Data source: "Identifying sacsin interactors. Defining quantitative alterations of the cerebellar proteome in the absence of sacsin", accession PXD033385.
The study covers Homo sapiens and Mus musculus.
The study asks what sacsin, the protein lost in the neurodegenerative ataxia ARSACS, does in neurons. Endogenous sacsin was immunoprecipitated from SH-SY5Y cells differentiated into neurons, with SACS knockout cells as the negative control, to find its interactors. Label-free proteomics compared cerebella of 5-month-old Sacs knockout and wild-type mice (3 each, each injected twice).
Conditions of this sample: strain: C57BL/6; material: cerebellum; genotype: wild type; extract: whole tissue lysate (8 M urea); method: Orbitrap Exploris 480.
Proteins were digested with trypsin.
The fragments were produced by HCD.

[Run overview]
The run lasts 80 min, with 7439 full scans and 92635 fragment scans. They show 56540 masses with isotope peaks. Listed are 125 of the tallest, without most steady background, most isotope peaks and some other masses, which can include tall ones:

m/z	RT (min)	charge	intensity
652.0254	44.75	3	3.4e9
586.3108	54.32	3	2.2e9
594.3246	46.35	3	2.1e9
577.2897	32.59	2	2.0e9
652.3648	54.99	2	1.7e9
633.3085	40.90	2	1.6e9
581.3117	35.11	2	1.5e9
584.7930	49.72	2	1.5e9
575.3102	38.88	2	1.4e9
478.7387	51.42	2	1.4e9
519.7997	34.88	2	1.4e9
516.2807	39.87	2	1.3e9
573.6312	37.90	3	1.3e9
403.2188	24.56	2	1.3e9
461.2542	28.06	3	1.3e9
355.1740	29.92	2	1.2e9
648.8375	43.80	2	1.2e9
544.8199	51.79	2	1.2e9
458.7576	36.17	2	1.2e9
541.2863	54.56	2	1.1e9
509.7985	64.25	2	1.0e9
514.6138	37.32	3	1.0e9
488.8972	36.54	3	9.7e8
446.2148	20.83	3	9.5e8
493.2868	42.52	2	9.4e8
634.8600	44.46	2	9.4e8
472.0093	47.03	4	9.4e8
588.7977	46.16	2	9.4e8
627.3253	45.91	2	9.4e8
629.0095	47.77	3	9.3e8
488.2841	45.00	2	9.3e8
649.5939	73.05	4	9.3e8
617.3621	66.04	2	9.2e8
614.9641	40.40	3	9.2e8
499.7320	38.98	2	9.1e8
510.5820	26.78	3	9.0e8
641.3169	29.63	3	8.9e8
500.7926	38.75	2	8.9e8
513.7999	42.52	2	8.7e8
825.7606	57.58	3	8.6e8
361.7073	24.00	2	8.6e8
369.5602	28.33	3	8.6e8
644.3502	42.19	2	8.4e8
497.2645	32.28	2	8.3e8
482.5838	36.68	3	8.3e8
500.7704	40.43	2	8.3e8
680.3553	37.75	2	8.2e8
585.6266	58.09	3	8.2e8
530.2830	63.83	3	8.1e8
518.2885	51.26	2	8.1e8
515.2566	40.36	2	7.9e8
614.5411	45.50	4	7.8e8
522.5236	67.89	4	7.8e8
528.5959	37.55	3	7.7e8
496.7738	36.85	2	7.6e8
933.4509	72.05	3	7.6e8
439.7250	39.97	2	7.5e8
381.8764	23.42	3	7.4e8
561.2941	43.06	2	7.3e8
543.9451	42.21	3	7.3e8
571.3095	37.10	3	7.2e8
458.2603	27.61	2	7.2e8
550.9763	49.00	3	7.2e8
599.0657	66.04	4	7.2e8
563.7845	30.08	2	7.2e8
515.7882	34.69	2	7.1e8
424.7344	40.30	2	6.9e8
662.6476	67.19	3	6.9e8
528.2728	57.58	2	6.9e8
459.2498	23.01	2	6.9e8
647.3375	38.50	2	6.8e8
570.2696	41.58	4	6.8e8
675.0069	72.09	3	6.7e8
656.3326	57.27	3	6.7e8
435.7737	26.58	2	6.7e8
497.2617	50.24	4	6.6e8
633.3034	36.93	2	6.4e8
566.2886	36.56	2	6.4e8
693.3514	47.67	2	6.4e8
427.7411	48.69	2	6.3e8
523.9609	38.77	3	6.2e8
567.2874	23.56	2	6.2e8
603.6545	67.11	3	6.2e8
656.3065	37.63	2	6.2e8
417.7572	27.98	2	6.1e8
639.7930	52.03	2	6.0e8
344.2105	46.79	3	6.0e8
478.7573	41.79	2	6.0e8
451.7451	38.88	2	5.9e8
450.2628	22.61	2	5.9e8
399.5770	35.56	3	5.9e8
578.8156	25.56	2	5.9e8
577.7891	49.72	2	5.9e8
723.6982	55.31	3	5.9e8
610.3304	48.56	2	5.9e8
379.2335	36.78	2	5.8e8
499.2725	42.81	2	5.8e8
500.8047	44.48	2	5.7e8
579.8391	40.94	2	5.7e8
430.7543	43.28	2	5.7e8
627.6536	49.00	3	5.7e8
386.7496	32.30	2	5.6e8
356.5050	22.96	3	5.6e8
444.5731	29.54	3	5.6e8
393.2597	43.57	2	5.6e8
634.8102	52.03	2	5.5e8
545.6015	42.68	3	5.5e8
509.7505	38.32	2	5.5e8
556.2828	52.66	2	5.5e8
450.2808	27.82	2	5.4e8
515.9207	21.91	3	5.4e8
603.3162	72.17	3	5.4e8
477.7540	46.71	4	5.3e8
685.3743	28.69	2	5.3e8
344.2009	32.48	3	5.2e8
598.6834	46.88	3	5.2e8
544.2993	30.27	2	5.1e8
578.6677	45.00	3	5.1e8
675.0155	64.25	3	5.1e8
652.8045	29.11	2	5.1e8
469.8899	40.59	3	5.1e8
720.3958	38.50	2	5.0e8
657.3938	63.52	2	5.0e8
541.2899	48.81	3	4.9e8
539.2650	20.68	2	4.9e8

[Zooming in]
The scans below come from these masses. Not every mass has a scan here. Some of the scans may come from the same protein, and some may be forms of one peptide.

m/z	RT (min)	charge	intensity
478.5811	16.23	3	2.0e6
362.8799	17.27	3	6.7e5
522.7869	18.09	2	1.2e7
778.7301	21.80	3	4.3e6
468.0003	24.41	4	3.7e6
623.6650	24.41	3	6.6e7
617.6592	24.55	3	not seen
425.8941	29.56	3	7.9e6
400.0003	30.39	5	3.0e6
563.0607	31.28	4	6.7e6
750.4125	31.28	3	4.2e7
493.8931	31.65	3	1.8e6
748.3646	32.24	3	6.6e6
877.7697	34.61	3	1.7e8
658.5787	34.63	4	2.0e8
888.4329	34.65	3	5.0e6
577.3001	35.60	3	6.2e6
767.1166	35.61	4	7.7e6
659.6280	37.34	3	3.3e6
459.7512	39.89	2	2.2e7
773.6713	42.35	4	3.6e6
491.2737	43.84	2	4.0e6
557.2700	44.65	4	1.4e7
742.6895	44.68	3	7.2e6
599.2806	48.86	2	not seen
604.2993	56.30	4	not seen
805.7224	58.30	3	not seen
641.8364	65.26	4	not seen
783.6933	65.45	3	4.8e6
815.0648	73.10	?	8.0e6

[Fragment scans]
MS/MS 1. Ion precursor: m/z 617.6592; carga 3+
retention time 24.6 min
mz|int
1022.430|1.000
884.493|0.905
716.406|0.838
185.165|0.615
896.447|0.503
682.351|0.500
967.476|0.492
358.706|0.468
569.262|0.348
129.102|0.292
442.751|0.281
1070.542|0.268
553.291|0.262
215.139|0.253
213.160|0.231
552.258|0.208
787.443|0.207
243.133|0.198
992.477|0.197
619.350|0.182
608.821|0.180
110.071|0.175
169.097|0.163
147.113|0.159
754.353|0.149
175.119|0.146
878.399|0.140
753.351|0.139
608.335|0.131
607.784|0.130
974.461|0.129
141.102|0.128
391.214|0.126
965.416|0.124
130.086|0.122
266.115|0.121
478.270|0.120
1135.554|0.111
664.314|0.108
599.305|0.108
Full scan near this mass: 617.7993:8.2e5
What each peak is: 147.113 [y1 +K]; 619.350 [y6]; 716.406 [y7 +P]; 358.706 [y7++]; 787.443 [y8 +A]; 884.493 [y9 +P]; 442.751 [y9++]; 478.270 [y10++ +A]; 569.262 [b7]; 682.351 [b8 +L]; 896.447 [b10 +VD]; 967.476 [b11 +A]; 129.102 [y1-H2O]; 130.086 [y1-NH3]; 266.115 [b3-NH3]; 141.102 [internal AP-CO]; 169.097 [internal AP]; 185.165 [internal LV-CO]; 213.160 [internal LV]
Assignment: QT(-h2o)AASAGLVDAPAPSAASRK
ID confidence: 0.35
Not ruled out: something else, probability 0.65

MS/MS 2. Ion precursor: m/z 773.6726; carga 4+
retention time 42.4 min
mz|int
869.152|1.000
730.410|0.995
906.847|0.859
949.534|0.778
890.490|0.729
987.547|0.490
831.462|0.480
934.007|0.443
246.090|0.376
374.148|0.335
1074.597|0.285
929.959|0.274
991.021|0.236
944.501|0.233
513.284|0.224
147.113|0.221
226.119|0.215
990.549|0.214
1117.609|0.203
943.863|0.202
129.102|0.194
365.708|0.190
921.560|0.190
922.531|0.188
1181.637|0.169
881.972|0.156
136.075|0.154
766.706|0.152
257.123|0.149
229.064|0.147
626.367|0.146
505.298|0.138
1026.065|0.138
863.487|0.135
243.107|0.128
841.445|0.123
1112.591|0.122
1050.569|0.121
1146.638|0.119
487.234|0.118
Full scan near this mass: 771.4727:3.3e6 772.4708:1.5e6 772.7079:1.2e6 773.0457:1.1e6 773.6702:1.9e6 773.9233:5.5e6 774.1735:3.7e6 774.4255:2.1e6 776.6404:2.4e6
What each peak is: 147.113 [y1 +K]; 505.298 [y5]; 730.410 [y7 +PQ]; 365.708 [y7++]; 890.490 [y16++]; 934.007 [y17++ +S]; 990.549 [y18++ +L]; 1026.065 [y19++ +A]; 1074.597 [y20++ +P]; 831.462 [y23+++ +SRT]; 869.152 [y24+++ +L]; 906.847 [y25+++ +L]; 949.534 [y26+++ +Q]; 987.547 [y27+++ +N]; 246.090 [b2 +MN]; 374.148 [b3 +Q]; 487.234 [b4 +L]; 944.501 [b8]; 1112.591 [b10 +PA]; 1117.609 [b20++]; 1181.637 [b21++ +Q]; 129.102 [y1-H2O]; 841.445 [y8-NH3]; 881.972 [y16-NH3++]; 229.064 [b2-NH3]; 226.119 [internal PQ]; 243.107 [internal NQ]; 257.123 [internal QQ]
Assignment: MNQLLSRTPALSPQRPLTTQQPQSGTLK
ID confidence: 0.99
Not ruled out: n/a

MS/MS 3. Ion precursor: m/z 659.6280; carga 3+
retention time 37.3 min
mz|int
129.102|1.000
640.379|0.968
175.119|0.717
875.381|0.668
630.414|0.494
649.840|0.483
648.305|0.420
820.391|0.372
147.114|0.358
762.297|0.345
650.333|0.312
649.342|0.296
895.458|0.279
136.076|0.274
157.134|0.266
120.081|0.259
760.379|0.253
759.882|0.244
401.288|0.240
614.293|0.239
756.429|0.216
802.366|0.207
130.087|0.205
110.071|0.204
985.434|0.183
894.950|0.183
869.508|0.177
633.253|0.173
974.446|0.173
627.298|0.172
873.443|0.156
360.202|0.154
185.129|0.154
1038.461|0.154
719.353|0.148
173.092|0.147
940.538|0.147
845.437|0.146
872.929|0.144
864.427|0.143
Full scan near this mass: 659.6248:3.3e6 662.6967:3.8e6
What each peak is: 147.114 [y1 +K]; 633.253 [y5]; 762.297 [y6 +E]; 875.381 [y7 +I]; 974.446 [y8 +V]; 614.293 [b5]; 802.366 [b7 +MG]; 129.102 [y1-H2O]; 130.087 [y1-NH3]; 985.434 [b9-H2O]
Assignment: NRDVEMGNSVIEEN(-nh3)EMK
ID confidence: 0.35
Not ruled out: something else, probability 0.65

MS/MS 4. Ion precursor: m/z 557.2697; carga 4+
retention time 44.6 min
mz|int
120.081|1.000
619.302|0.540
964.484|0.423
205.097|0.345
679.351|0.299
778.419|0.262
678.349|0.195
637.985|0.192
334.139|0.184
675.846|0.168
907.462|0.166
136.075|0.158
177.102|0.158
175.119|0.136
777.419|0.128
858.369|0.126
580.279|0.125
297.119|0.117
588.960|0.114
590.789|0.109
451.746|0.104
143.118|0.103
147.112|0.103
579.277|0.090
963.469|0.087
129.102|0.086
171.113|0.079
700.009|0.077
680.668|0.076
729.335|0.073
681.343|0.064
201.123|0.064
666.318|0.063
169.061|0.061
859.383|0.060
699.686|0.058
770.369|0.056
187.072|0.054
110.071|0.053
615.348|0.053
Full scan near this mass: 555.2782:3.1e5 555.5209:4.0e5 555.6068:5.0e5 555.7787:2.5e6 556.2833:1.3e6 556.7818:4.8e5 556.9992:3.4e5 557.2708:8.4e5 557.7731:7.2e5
What each peak is: 175.119 [y1 +R]; 615.348 [y5]; 451.746 [y7++ +RM]; 590.789 [y9++ +YD]; 619.302 [y10++ +G]; 675.846 [y11++ +L]; 588.960 [y14+++ +REE]; 637.985 [y15+++ +F]; 680.668 [y16+++ +Q]; 699.686 [y17+++ +G]; 187.072 [b2 +EG]; 169.061 [b2-H2O]; 297.119 [b3-H2O]; 729.335 [b6-H2O]; 858.369 [b7-H2O]; 143.118 [internal LG-CO]; 171.113 [internal LG]; 120.081 [F immonium]; 136.075 [Y immonium]
Assignment: EGQFREELGYDRMPTLER
ID confidence: 0.99
Not ruled out: n/a

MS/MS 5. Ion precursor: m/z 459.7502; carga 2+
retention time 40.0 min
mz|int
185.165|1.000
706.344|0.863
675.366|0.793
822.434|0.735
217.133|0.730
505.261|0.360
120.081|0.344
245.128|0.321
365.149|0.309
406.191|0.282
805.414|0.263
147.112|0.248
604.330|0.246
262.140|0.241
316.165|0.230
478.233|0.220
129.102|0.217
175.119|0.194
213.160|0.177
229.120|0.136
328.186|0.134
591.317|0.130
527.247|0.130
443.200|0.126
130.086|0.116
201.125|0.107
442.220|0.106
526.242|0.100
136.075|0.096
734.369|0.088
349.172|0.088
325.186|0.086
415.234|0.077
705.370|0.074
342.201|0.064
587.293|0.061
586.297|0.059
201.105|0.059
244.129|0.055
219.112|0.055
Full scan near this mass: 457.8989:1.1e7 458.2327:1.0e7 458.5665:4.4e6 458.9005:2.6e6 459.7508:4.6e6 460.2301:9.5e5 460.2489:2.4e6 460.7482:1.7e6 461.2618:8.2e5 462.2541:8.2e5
What each peak is: 147.112 [y1 +K]; 262.140 [y2 +D]; 365.149 [y3 +C]; 478.233 [y4 +I]; 591.317 [y5 +I]; 706.344 [y6 +D]; 805.414 [y7 +V]; 213.160 [b2 +LV]; 328.186 [b3 +D]; 129.102 [y1-H2O]; 130.086 [y1-NH3]; 244.129 [y2-H2O]; 185.165 [a2]; 342.201 [internal DII]
Assignment: LVDIICDK
ID confidence: 0.95
Not ruled out: n/a

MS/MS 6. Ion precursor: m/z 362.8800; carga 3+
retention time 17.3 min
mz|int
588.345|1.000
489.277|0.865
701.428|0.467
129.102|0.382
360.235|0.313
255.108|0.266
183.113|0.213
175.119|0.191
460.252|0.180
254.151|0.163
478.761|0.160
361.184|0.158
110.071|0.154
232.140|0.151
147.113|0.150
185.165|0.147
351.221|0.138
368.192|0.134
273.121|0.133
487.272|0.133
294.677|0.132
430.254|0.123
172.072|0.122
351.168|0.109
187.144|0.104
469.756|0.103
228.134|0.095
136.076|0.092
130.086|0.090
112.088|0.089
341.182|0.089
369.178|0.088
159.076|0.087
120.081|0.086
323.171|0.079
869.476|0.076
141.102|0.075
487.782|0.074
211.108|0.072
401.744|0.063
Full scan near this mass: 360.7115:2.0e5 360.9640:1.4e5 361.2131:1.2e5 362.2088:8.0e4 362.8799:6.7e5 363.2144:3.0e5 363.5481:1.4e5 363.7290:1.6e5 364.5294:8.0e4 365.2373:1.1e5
What each peak is: 147.113 [y1 +K]; 360.235 [y3 +GR]; 489.277 [y4 +E]; 588.345 [y5 +V]; 294.677 [y5++]; 701.428 [y6 +I]; 351.221 [y6++]; 401.744 [y7++ +T]; 430.254 [y8++ +G]; 487.272 [y9++ +N]; 228.134 [b2 +LN]; 129.102 [y1-H2O]; 130.086 [y1-NH3]; 478.761 [y9-NH3++]; 211.108 [b2-NH3]; 368.192 [b4-H2O]; 369.178 [b4-NH3]; 159.076 [internal GT]; 172.072 [internal NG]; 255.108 [internal NGT-H2O]; 273.121 [internal NGT]; 112.088 [R-NH3 immonium]
Assignment: LNGTIVEGRK
ID confidence: 0.99
Not ruled out: n/a

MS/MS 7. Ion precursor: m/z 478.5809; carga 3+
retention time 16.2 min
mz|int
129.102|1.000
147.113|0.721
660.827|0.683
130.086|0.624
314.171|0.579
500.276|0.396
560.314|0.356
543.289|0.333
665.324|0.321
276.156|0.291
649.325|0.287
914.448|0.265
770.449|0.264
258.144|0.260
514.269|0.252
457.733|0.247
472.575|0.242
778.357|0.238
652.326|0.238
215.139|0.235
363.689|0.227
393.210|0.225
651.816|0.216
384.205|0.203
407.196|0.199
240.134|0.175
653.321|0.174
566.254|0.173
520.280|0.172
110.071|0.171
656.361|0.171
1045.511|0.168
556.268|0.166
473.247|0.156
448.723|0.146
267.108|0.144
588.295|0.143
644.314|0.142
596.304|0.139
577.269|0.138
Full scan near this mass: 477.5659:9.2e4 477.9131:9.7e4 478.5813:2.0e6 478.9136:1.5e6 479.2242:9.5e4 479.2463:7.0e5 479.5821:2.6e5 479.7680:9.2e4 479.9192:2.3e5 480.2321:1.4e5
What each peak is: 147.113 [y1 +K]; 276.156 [y2 +E]; 407.196 [y3 +M]; 520.280 [y4 +L]; 649.325 [y5 +E]; 778.357 [y6 +E]; 596.304 [y9++ +REK]; 660.827 [y10++ +E]; 656.361 [b5]; 393.210 [b6++ +E]; 914.448 [b7 +E]; 457.733 [b7++]; 514.269 [b8++ +L]; 644.314 [b10++ +ME]; 129.102 [y1-H2O]; 130.086 [y1-NH3]; 258.144 [y2-H2O]; 651.816 [y10-H2O++]; 384.205 [b6-H2O++]; 448.723 [b7-H2O++]; 215.139 [a2]; 472.575 [prec-H2O+++]; 543.289 [internal EREK]
Assignment: IEREKEELMEK
ID confidence: 0.99
Not ruled out: n/a

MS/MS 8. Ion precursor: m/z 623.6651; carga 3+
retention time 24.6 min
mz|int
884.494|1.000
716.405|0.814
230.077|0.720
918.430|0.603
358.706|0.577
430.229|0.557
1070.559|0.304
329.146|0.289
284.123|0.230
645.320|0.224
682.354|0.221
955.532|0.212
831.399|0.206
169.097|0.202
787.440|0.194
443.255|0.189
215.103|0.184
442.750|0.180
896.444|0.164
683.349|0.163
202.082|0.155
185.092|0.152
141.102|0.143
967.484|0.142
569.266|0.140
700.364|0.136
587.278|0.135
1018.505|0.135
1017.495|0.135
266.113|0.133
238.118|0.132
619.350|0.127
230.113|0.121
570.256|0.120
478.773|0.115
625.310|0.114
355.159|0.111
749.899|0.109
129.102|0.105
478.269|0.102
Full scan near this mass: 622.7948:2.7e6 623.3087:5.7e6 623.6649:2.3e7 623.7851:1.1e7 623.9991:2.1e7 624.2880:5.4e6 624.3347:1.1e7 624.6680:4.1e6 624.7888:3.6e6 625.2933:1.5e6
What each peak is: 619.350 [y6]; 716.405 [y7 +P]; 358.706 [y7++]; 787.440 [y8 +A]; 884.494 [y9 +P]; 442.750 [y9++]; 955.532 [y10 +A]; 478.269 [y10++]; 1070.559 [y11 +D]; 230.113 [b2 +QT]; 587.278 [b7]; 700.364 [b8 +L]; 129.102 [y1-H2O]; 284.123 [b3-NH3]; 355.159 [b4-NH3]; 569.266 [b7-H2O]; 570.256 [b7-NH3]; 682.354 [b8-H2O]; 896.444 [b10-H2O]; 967.484 [b11-H2O]; 141.102 [internal AP-CO]; 169.097 [internal AP]; 185.092 [internal PS]; 215.103 [internal VD]; 443.255 [y9++ iso1]; 478.773 [y10++ iso1]
Assignment: QTAASAGLVDAPAPSAASRK
ID confidence: 0.90
Not ruled out: n/a
Another precursor seems to contribute: NDVSWSQPGEK (2+, m/z 623.79): 230.077 [b2]; 329.146 [b3]; 430.229 [y4]; 645.320 [y6]; 831.399 [y7]; 918.430 [y8]; 1017.495 [y9]

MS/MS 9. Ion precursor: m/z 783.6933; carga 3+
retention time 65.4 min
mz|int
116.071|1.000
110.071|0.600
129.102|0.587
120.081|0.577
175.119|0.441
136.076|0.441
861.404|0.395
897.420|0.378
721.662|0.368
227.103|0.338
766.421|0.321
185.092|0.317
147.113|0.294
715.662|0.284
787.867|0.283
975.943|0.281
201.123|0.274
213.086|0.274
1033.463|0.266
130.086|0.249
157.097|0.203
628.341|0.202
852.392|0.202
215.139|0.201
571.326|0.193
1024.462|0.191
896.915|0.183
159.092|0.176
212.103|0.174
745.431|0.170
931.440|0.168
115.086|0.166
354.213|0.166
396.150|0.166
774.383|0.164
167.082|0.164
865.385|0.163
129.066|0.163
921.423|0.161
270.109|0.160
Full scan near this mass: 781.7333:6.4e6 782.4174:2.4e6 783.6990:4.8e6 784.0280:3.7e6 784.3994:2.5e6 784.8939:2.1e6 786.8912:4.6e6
What each peak is: 745.431 [y6]; 787.867 [y13++]; 861.404 [y14++ +F]; 896.915 [y15++ +A]; 975.943 [y17++ +GT]; 1033.463 [y18++ +D]; 721.662 [y19+++ +P]; 852.392 [y14-H2O++]; 1024.462 [y18-H2O++]; 270.109 [internal PDG]; 110.071 [H immonium]; 120.081 [F immonium]; 159.092 [W immonium]; 897.420 [y15++ iso1]
Assignment: VSPDGTAFC(cam)SGSWDHTLRVWA
ID confidence: 0.90
Not ruled out: n/a

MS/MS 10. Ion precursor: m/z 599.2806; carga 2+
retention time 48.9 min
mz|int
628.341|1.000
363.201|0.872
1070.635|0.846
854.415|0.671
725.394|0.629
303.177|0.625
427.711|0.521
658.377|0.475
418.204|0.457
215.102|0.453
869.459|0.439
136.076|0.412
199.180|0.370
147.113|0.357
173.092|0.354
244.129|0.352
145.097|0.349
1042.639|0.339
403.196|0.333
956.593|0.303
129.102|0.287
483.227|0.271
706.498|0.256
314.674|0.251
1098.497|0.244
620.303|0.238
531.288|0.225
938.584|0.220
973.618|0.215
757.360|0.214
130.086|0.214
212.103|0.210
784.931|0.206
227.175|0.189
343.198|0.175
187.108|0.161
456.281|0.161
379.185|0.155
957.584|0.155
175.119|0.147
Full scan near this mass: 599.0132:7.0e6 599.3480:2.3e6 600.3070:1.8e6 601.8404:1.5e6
What each peak is: 147.113 [y1 +K]; 620.303 [y5]; 757.360 [y6 +H]; 379.185 [y6++]; 854.415 [y7 +P]; 427.711 [y7++]; 215.102 [b2 +VD]; 129.102 [y1-H2O]; 130.086 [y1-NH3]; 483.227 [y8-H2O++]; 187.108 [a2]
Assignment: VDEPHTDWAK
ID confidence: 0.99
Not ruled out: n/a

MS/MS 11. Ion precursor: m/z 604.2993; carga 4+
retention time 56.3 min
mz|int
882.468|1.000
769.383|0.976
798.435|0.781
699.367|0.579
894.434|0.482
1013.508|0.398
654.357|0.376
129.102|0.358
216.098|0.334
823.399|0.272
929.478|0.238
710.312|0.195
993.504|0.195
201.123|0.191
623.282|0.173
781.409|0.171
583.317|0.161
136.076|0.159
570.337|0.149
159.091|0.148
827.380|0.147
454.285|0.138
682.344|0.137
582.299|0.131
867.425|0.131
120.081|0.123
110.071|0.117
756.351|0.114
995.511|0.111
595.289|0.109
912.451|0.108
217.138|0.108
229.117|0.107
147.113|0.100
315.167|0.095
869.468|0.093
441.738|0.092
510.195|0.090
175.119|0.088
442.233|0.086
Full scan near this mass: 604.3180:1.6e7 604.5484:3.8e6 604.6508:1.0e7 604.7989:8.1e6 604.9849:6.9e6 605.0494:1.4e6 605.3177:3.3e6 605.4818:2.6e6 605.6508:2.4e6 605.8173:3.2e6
What each peak is: 175.119 [y1 +R]; 582.299 [y4 +YFP]; 867.425 [y7 +ADV]; 995.511 [y8 +Q]; 229.117 [b2 +LD]; 201.123 [a2]; 110.071 [H immonium]; 120.081 [F immonium]; 136.076 [Y immonium]
Assignment: LDDGHLNNSLGSPVQADVYFPR
ID confidence: 0.60
Not ruled out: something else, probability 0.40

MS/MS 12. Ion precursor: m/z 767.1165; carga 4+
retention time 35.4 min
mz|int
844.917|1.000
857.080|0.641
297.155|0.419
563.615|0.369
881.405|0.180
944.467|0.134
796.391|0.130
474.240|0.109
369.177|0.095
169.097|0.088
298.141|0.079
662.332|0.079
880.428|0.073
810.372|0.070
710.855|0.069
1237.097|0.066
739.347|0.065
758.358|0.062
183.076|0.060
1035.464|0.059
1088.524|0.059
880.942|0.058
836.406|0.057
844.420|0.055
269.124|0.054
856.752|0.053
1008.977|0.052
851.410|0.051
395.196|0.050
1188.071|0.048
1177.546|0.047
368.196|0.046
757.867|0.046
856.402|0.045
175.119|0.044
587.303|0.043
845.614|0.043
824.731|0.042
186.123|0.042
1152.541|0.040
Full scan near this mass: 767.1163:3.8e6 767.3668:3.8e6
What each peak is: 175.119 [y1 +R]; 662.332 [y12++]; 710.855 [y13++ +P]; 474.240 [y13+++]; 796.391 [y16++ +GGG]; 844.917 [y17++ +P]; 563.615 [y17+++]; 880.428 [y18++ +A]; 587.303 [y18+++]; 944.467 [y20++ +GA]; 1008.977 [y21++ +E]; 1152.541 [y24++ +EGT]; 1188.071 [y25++ +A]; 824.731 [y26+++ +P]; 857.080 [y27+++ +P]; 298.141 [b3 +(ac)-SAP]; 369.177 [b4 +A]; 836.406 [y17-NH3++]; 183.076 [b2-H2O]; 169.097 [internal AP]; 269.124 [internal PGGG]; 297.155 [internal PAQ]
Assignment: (ac)-SAPAQPPAEGTEGAAPGGGPPGPPPNMTSNRR
ID confidence: 0.90
Not ruled out: n/a

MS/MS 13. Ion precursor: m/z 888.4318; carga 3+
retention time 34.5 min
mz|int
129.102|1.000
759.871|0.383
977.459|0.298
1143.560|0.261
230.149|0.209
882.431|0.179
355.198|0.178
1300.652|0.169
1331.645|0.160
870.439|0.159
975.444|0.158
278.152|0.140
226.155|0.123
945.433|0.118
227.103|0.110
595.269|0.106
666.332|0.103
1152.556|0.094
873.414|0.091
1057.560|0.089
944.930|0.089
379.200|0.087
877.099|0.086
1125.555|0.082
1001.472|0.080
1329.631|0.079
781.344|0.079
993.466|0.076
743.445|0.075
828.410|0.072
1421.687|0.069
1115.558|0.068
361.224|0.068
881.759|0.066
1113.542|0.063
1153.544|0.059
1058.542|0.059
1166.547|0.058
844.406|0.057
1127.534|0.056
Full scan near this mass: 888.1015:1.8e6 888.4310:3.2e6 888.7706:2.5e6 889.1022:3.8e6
What each peak is: 278.152 [y2 +KM]; 379.200 [y3 +T]; 595.269 [y5 +SE]; 781.344 [y7 +AD]; 993.466 [y9 +P(ox)V]; 226.155 [b2 +KP]; 743.445 [b6]; 1057.560 [b9 +AQD]; 1300.652 [b11 +NE]; 975.444 [y9-H2O]; 361.224 [a3]; 882.431 [prec-H2O+++]
Assignment: KPYQLIAQDNEP(ox)EKP(ox)VADSETKM
ID confidence: 0.40
Not ruled out: something else, probability 0.60

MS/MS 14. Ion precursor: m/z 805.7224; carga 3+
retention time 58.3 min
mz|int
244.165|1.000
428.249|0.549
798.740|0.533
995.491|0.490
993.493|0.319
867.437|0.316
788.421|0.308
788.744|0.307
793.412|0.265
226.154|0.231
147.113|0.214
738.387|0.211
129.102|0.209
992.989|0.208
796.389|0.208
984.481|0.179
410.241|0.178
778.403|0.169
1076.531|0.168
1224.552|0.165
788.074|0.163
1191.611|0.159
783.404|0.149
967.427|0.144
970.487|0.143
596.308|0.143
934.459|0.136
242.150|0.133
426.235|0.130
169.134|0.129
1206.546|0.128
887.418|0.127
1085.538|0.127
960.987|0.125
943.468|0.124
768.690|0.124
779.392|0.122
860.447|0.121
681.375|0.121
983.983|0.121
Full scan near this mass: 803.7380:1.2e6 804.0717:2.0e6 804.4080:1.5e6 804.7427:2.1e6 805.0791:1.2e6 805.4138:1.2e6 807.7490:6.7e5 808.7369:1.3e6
What each peak is: 681.375 [y5]; 796.389 [y6 +D]; 867.437 [y7 +A]; 995.491 [y8 +Q]; 1191.611 [y10 +PV]; 596.308 [y10++]; 967.427 [b9]; 1224.552 [b12 +LGS]; 778.403 [y6-H2O]; 1076.531 [y9-H2O]; 1206.546 [b12-H2O]
Assignment: LDDGHLN(deam)NSLGSPVQADVYFPR
ID confidence: 0.45
Not ruled out: LDDGHLNN(deam)SLGSPVQADVYFPR, probability 0.40; something else, probability 0.15
Positional isomers that this scan does not fully resolve.

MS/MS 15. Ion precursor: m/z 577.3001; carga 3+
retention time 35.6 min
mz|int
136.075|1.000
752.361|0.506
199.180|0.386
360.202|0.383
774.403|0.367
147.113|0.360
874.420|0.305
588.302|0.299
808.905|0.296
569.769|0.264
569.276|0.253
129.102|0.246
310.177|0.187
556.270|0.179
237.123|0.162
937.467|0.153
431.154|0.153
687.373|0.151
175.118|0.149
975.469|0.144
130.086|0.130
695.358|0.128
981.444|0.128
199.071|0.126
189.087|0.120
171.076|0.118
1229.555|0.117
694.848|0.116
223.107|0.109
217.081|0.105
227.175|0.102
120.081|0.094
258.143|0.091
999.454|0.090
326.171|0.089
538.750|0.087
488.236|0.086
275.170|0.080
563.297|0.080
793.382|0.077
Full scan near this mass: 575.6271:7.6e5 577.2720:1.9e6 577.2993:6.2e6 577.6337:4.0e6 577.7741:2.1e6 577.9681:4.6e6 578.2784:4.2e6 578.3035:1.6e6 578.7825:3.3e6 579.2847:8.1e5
What each peak is: 147.113 [y1 +K]; 275.170 [y2 +Q]; 694.848 [y11++]; 752.361 [y12++ +D]; 808.905 [y13++ +L]; 227.175 [b2 +IL]; 129.102 [y1-H2O]; 130.086 [y1-NH3]; 258.143 [y2-NH3]; 199.180 [a2]; 120.081 [F immonium]
Assignment: ILDENDNRPQFLQK
ID confidence: 0.90
Not ruled out: n/a

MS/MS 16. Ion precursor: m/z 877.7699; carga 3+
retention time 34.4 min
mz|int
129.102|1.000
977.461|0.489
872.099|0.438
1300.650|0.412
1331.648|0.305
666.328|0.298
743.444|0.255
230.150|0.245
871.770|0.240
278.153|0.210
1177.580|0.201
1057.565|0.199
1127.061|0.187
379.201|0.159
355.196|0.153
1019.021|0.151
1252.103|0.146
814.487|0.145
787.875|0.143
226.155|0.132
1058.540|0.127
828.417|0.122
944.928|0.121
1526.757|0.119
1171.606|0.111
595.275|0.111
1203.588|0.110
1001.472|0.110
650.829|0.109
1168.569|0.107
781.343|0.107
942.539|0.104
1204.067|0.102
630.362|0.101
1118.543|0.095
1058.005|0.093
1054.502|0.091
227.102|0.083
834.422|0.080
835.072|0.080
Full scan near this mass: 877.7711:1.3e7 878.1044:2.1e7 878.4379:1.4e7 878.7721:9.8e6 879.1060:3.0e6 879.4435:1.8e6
What each peak is: 278.153 [y2 +KM]; 379.201 [y3 +T]; 595.275 [y5 +SE]; 781.343 [y7 +AD]; 977.461 [y9 +PV]; 1331.648 [y12 +PEK]; 666.328 [y12++]; 787.875 [y14++ +NE]; 944.928 [y17++ +AQD]; 1001.472 [y18++ +I]; 1058.005 [y19++ +L]; 1203.588 [y21++ +YQ]; 1252.103 [y22++ +P]; 835.072 [y22+++]; 226.155 [b2 +KP]; 630.362 [b5 +YQL]; 743.444 [b6 +I]; 814.487 [b7 +A]; 942.539 [b8 +Q]; 1057.565 [b9 +D]; 1171.606 [b10 +N]; 1300.650 [b11 +E]; 650.829 [b11++]; 1526.757 [b13 +PE]; 1019.021 [b18++]; 1127.061 [b20++ +SE]; 1177.580 [b21++ +T]; 1118.543 [b20-NH3++]; 1168.569 [b21-H2O++]; 871.770 [prec-H2O+++]; 872.099 [prec-NH3+++]; 227.102 [internal EP]; 230.150 [internal TK]; 355.196 [internal PEK]
Assignment: KPYQLIAQDNEPEKPVADSETKM
ID confidence: 0.99
Not ruled out: n/a

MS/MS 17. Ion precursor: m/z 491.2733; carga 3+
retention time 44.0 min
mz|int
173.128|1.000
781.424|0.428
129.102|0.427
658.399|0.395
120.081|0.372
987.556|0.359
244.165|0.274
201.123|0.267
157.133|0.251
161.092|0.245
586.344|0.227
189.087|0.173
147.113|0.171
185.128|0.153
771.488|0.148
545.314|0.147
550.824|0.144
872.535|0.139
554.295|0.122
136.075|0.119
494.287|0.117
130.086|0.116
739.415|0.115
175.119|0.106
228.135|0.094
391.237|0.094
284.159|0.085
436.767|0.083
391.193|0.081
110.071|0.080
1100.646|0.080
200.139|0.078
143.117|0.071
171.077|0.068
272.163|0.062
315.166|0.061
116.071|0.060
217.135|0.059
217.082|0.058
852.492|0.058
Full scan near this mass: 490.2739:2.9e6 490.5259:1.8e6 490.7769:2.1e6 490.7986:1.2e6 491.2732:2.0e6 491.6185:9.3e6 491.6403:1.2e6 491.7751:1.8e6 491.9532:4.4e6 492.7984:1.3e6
What each peak is: 175.119 [y1 +R]; 987.556 [y9]; 494.287 [y9++]; 1100.646 [y10 +I]; 550.824 [y10++]; 586.344 [y11++ +A]; 272.163 [a3]
Assignment: ADLAISAITITPER isolated at M+1
ID confidence: 0.20
Not ruled out: LSLEIEQLELQR isolated at M+1, probability 0.05; something else, probability 0.75
More than one sequence is compatible with the scan.

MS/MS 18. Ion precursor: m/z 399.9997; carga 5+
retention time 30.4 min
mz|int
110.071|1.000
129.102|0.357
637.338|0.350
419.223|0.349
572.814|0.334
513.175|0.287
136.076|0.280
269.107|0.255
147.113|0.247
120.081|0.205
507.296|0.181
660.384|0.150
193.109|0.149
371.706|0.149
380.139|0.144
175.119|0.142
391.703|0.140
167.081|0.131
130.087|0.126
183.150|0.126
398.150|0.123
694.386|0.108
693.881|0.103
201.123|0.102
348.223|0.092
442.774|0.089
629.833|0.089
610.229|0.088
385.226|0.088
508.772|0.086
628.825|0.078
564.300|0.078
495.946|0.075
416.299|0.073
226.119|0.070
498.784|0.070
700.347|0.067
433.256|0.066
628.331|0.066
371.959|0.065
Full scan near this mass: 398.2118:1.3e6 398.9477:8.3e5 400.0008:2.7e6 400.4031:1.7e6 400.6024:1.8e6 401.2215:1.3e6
What each peak is: 147.113 [y1 +K]; 416.299 [y3 +LR]; 442.774 [y7++]; 507.296 [y8++ +E]; 572.814 [y9++ +M]; 637.338 [y10++ +E]; 693.881 [y11++ +L]; 269.107 [b2 +HM]; 398.150 [b3 +E]; 513.175 [b4 +D]; 610.229 [b5 +P]; 129.102 [y1-H2O]; 130.087 [y1-NH3]; 498.784 [y8-NH3++]; 564.300 [y9-NH3++]; 628.331 [y10-H2O++]; 628.825 [y10-NH3++]; 380.139 [b3-H2O]; 226.119 [internal PQ]; 110.071 [H immonium]; 694.386 [y11++ iso1]
Assignment: HMEDPLEMERSPQLRK
ID confidence: 0.99
Not ruled out: n/a

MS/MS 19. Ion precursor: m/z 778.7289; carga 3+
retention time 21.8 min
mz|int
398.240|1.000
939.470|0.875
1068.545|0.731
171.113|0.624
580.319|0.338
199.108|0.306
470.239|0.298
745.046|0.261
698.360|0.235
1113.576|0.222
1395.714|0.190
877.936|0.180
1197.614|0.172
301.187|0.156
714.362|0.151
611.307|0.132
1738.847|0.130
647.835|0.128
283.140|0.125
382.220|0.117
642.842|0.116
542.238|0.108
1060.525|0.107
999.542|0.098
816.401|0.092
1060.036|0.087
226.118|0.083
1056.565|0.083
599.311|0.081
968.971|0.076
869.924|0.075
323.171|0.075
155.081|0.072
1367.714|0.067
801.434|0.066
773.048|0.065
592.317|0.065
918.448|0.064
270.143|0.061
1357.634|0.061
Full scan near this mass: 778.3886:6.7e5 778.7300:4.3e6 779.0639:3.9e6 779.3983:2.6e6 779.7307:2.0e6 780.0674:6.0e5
What each peak is: 301.187 [y3 +PGK]; 398.240 [y4 +P]; 714.362 [y7 +GMQ]; 939.470 [y9 +PQ]; 470.239 [y9++]; 611.307 [y12++ +PGQ]; 877.936 [y18++]; 1068.545 [y21++ +PQR]; 745.046 [y22+++ +P]; 199.108 [b2 +TP]; 580.319 [b5 +PQR]; 999.542 [b9]; 1056.565 [b10 +G]; 1113.576 [b11 +G]; 1395.714 [b14 +PGQ]; 698.360 [b14++]; 968.971 [b19++]; 1060.036 [y21-NH3++]; 171.113 [a2]; 1367.714 [a14]; 773.048 [prec-NH3+++]; 155.081 [internal GP]; 226.118 [internal PQ]; 283.140 [internal PQG]; 323.171 [internal PPQ]; 382.220 [internal PQR]; 542.238 [internal PQGMQ]
Assignment: TPPQRPPPQGGPGQPQGMQPPGK
ID confidence: 0.90
Not ruled out: n/a

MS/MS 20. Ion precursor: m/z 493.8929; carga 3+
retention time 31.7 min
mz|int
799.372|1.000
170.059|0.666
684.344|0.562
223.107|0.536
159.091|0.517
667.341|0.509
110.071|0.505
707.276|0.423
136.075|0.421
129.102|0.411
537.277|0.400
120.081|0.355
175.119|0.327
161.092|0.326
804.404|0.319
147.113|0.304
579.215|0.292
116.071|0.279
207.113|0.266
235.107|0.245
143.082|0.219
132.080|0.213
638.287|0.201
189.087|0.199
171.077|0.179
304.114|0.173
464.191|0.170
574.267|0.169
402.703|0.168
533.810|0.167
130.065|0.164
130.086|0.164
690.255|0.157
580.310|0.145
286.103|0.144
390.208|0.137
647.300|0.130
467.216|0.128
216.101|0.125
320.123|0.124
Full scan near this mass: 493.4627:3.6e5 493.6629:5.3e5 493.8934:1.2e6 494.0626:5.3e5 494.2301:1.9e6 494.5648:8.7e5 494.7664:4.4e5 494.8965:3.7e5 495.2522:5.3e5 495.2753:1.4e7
What each peak is: 175.119 [y1 +R]; 580.310 [y4 +IYE]; 667.341 [y5 +S]; 804.404 [y6 +H]; 402.703 [y6++]; 647.300 [y10++]; 574.267 [y9-NH3++]; 638.287 [y10-H2O++]; 110.071 [H immonium]; 136.075 [Y immonium]; 159.091 [W immonium]
Assignment: WEQTMHSIYER
ID confidence: 0.99
Not ruled out: n/a

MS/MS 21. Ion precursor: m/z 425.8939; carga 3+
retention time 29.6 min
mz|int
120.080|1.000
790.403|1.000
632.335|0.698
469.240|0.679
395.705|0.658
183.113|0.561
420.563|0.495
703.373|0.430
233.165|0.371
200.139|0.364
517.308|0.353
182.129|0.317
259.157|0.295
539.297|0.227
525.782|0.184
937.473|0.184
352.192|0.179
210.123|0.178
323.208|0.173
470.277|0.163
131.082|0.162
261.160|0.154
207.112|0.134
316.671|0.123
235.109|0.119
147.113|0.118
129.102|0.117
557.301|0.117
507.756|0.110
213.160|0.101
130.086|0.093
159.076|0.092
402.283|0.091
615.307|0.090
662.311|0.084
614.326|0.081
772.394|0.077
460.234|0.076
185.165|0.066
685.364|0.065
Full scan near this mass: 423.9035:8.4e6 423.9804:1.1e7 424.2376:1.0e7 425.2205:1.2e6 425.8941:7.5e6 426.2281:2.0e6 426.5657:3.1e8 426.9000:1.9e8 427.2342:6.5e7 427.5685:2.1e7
What each peak is: 147.113 [y1 +K]; 632.335 [y5]; 316.671 [y5++]; 703.373 [y6 +A]; 352.192 [y6++]; 790.403 [y7 +S]; 395.705 [y7++]; 129.102 [y1-H2O]; 130.086 [y1-NH3]; 614.326 [y5-H2O]; 615.307 [y5-NH3]; 685.364 [y6-H2O]; 772.394 [y7-H2O]; 469.240 [b4-NH3]; 131.082 [internal SA-CO]; 159.076 [internal SA]; 200.139 [internal AK]; 233.165 [internal IF-CO]; 261.160 [internal IF]; 120.080 [F immonium]
Assignment: QIFPSAKDNQK
ID confidence: 0.70
Not ruled out: QIFPSADKNQK, probability 0.10; QIPFSAKDNQK, probability 0.10
The peaks leave doubt about the order of one residue pair.

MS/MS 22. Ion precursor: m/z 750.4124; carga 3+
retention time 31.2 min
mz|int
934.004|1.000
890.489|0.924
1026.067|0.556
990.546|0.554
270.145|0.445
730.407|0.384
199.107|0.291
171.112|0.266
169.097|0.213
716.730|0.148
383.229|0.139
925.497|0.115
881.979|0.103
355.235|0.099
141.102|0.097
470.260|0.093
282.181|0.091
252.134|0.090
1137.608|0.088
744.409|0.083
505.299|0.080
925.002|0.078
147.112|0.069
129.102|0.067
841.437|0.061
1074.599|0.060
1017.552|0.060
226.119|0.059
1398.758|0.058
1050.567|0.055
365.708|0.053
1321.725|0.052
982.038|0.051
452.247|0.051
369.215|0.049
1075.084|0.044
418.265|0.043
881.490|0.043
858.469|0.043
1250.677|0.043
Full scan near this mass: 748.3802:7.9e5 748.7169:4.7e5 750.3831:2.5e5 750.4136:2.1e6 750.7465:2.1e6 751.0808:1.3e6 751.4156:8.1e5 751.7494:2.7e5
Compared with scan 2, this peptide measures about 842.45 Da lighter. The peaks in common include that scan's y5, y7, y7++, y16++, y17++, y18++, y19++ and y20++. Shifted by that mass: scan 2's b10 to 270.145 (b3 here).
What each peak is: 147.112 [y1 +K]; 418.265 [y4 +GTL]; 505.299 [y5 +S]; 730.407 [y7 +PQ]; 365.708 [y7++]; 858.469 [y8 +Q]; 1398.758 [y13]; 890.489 [y16++ +PQR]; 934.004 [y17++ +S]; 990.546 [y18++ +L]; 1026.067 [y19++ +A]; 1074.599 [y20++ +P]; 716.730 [y20+++]; 199.107 [b2 +TP]; 270.145 [b3 +A]; 383.229 [b4 +L]; 470.260 [b5 +S]; 129.102 [y1-H2O]; 841.437 [y8-NH3]; 881.490 [y16-H2O++]; 881.979 [y16-NH3++]; 925.002 [y17-H2O++]; 925.497 [y17-NH3++]; 982.038 [y18-NH3++]; 1017.552 [y19-NH3++]; 252.134 [b3-H2O]; 452.247 [b5-H2O]; 171.112 [a2]; 355.235 [a4]; 744.409 [prec-H2O+++]; 141.102 [internal PA-CO]; 169.097 [internal PA]; 226.119 [internal PQ]; 282.181 [internal PAL]; 369.215 [internal PALS]
Assignment: TPALSPQRPLTTQQPQSGTLK
ID confidence: 0.99
Not ruled out: n/a

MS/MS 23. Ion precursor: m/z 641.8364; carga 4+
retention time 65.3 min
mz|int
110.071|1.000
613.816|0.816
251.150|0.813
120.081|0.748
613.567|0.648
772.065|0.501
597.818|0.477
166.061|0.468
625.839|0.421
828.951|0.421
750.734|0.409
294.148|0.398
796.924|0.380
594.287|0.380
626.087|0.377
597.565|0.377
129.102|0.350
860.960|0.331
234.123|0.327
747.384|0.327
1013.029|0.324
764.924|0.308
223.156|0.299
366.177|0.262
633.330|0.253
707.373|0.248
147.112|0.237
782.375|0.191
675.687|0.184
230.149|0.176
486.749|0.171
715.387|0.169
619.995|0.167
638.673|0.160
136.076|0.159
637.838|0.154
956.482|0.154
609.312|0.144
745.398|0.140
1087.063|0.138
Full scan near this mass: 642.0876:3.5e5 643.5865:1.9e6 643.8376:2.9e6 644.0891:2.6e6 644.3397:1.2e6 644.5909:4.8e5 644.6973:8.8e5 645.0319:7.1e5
What each peak is: 147.112 [y1 +K]; 294.148 [y2 +M(ox)]; 747.384 [y13++]; 796.924 [y14++ +V]; 860.960 [y15++ +Q]; 619.995 [y16+++ +H]; 772.065 [y20+++]; 613.567 [y21++++ +H]; 251.150 [b2 +LH]; 366.177 [b3 +D]; 594.287 [b5 +VE]; 707.373 [b6 +L]; 486.749 [b8++ +HQ]; 1013.029 [b18++]; 675.687 [b18+++]; 129.102 [y1-H2O]; 230.149 [y2-CH4SO]; 715.387 [y13-CH4SO++]; 764.924 [y14-CH4SO++]; 828.951 [y15-CH4SO++]; 223.156 [a2]; 625.839 [prec-CH4SO++++]; 110.071 [H immonium]; 120.081 [F immonium]; 613.816 [y21++++ iso1]; 626.087 [prec-CH4SO++++ iso1]
Assignment: LHDVELHQVAERVEALGQFVM(ox)K
ID confidence: 0.90
Not ruled out: n/a

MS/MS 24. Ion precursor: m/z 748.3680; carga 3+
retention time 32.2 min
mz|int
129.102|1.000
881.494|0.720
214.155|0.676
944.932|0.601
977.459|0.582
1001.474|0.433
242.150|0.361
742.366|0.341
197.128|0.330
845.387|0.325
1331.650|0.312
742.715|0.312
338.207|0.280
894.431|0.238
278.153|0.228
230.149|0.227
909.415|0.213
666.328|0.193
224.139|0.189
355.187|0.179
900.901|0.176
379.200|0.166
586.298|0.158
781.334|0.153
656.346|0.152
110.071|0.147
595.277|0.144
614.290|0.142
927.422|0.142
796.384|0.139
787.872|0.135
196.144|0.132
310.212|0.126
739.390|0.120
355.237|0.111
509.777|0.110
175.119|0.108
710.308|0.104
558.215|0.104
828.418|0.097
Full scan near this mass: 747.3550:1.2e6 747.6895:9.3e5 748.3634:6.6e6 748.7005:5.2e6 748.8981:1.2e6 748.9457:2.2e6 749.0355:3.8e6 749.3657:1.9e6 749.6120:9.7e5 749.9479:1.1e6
Against scan 16, the neutral mass is about 388.21 Da lighter. Recurring here: scan 16's y5, y7, y9, y12, y12++, y14++, y17++ and y18++. Shifted by that mass: scan 16's b5 to 242.150 (b2 here), b6 to 355.237 (b3 here).
What each peak is: 278.153 [y2 +KM]; 379.200 [y3 +T]; 595.277 [y5 +SE]; 710.308 [y6 +D]; 781.334 [y7 +A]; 977.459 [y9 +PV]; 1331.650 [y12 +PEK]; 666.328 [y12++]; 787.872 [y14++ +NE]; 845.387 [y15++ +D]; 909.415 [y16++ +Q]; 944.932 [y17++ +A]; 1001.474 [y18++ +I]; 242.150 [b2 +QL]; 355.237 [b3 +I]; 900.901 [y16-NH3++]; 224.139 [b2-H2O]; 338.207 [b3-NH3]; 894.431 [b8-H2O]; 214.155 [a2]; 742.366 [prec-H2O+++]; 197.128 [internal PV]; 230.149 [internal TK]
Assignment: QLIAQDNEPEKPVADSETKM
ID confidence: 0.99
Not ruled out: n/a

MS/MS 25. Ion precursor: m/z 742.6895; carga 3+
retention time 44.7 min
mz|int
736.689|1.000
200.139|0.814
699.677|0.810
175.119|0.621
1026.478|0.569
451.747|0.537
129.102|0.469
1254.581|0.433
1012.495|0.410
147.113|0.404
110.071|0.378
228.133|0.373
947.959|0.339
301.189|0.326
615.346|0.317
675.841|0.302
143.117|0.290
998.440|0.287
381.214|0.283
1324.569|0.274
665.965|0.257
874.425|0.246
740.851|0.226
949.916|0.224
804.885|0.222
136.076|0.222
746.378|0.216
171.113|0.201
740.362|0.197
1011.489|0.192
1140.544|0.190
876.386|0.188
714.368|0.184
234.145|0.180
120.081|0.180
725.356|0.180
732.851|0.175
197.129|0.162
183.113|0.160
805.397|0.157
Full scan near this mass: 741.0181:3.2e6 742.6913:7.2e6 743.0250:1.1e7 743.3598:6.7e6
Same neutral mass as scan 4, in a different charge state and at about the same time. The peaks in common include that scan's y1, y5, y7++, y11++ and y17+++.
What each peak is: 175.119 [y1 +R]; 615.346 [y5]; 746.378 [y6 +M]; 451.747 [y7++ +R]; 675.841 [y11++]; 740.362 [y12++ +E]; 804.885 [y13++ +E]; 699.677 [y17+++]; 876.386 [b7]; 1324.569 [b11]; 740.851 [b12++ +R]; 1026.478 [b17++]; 874.425 [y14-NH3++]; 947.959 [y15-NH3++]; 1011.489 [y16-H2O++]; 736.689 [prec-H2O+++]; 143.117 [internal LG-CO]; 171.113 [internal LG]; 120.081 [F immonium]; 136.076 [Y immonium]
Assignment: EGQFREELGYDRMPTLER
ID confidence: 0.90
Not ruled out: n/a

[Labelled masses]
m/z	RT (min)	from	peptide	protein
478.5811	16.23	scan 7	IEREKEELMEK	Msn
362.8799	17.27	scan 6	LNGTIVEGRK	Rbfox3
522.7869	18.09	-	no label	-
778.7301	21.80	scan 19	TPPQRPPPQGGPGQPQGMQPPGK	Syn2
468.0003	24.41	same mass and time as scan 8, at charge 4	QTAASAGLVDAPAPSAASRK	Syn2
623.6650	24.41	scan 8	QTAASAGLVDAPAPSAASRK	Syn2
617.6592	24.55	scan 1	QT(-h2o)AASAGLVDAPAPSAASRK (only a guess)	Syn2, if the peptide is right
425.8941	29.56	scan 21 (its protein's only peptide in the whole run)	QIFPSAKDNQK (uncertain)	Grid1, if the peptide is right (rests on one peptide)
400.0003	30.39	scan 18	HMEDPLEMERSPQLRK	Cygb
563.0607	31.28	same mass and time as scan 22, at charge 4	TPALSPQRPLTTQQPQSGTLK	Syn2
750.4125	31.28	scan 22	TPALSPQRPLTTQQPQSGTLK	Syn2
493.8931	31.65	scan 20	WEQTMHSIYER	Mcat
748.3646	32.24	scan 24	QLIAQDNEPEKPVADSETKM	Slc1a3
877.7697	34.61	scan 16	KPYQLIAQDNEPEKPVADSETKM	Slc1a3
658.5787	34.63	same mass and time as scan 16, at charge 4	KPYQLIAQDNEPEKPVADSETKM	Slc1a3
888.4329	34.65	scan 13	KPYQLIAQDNEP(ox)EKP(ox)VADSETKM (only a guess)	Slc1a3, if the peptide is right
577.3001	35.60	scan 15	ILDENDNRPQFLQK	Fat1
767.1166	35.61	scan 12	(ac)-SAPAQPPAEGTEGAAPGGGPPGPPPNMTSNRR	Vamp1
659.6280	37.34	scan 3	NRDVEMGNSVIEEN(-nh3)EMK (only a guess)	Slc1a3, if the peptide is right
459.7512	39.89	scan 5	LVDIICDK	Rab3c (or a close relative)
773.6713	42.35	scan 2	MNQLLSRTPALSPQRPLTTQQPQSGTLK	Syn2
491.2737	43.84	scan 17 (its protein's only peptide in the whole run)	ADLAISAITITPER isolated at M+1 (only a guess)	Grid1, if the peptide is right (rests on one peptide)
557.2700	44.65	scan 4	EGQFREELGYDRMPTLER	Mlc1
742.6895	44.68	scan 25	EGQFREELGYDRMPTLER	Mlc1
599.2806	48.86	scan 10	VDEPHTDWAK	Syn2
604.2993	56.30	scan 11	LDDGHLNNSLGSPVQADVYFPR (uncertain)	Lgalsl, if the peptide is right
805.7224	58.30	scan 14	LDDGHLN(deam)NSLGSPVQADVYFPR (site uncertain)	Lgalsl
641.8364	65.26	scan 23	LHDVELHQVAERVEALGQFVM(ox)K	Gnb5
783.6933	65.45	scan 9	VSPDGTAFC(cam)SGSWDHTLRVWA	Gnb5
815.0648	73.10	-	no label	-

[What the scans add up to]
- Scans 2, 8, 10, 19 and 22: 5 peptides of Synapsin-2 (Syn2, Q64332). These scans cover residues 94-113, 120-129, 415-442 and 449-471 of its 586 residues. Scan 1 may belong here too.
- Scans 9 and 23: 2 peptides of Guanine nucleotide-binding protein subunit beta-5 (Gnb5, P62881). These scans cover residues 75-96 and 375-395 of its 395 residues.
- Scans 16 and 24: 2 peptides of Excitatory amino acid transporter 1 (Slc1a3, P56564). These scans cover residues 521-543 of its 543 residues. Scans 3 and 13 may belong here too.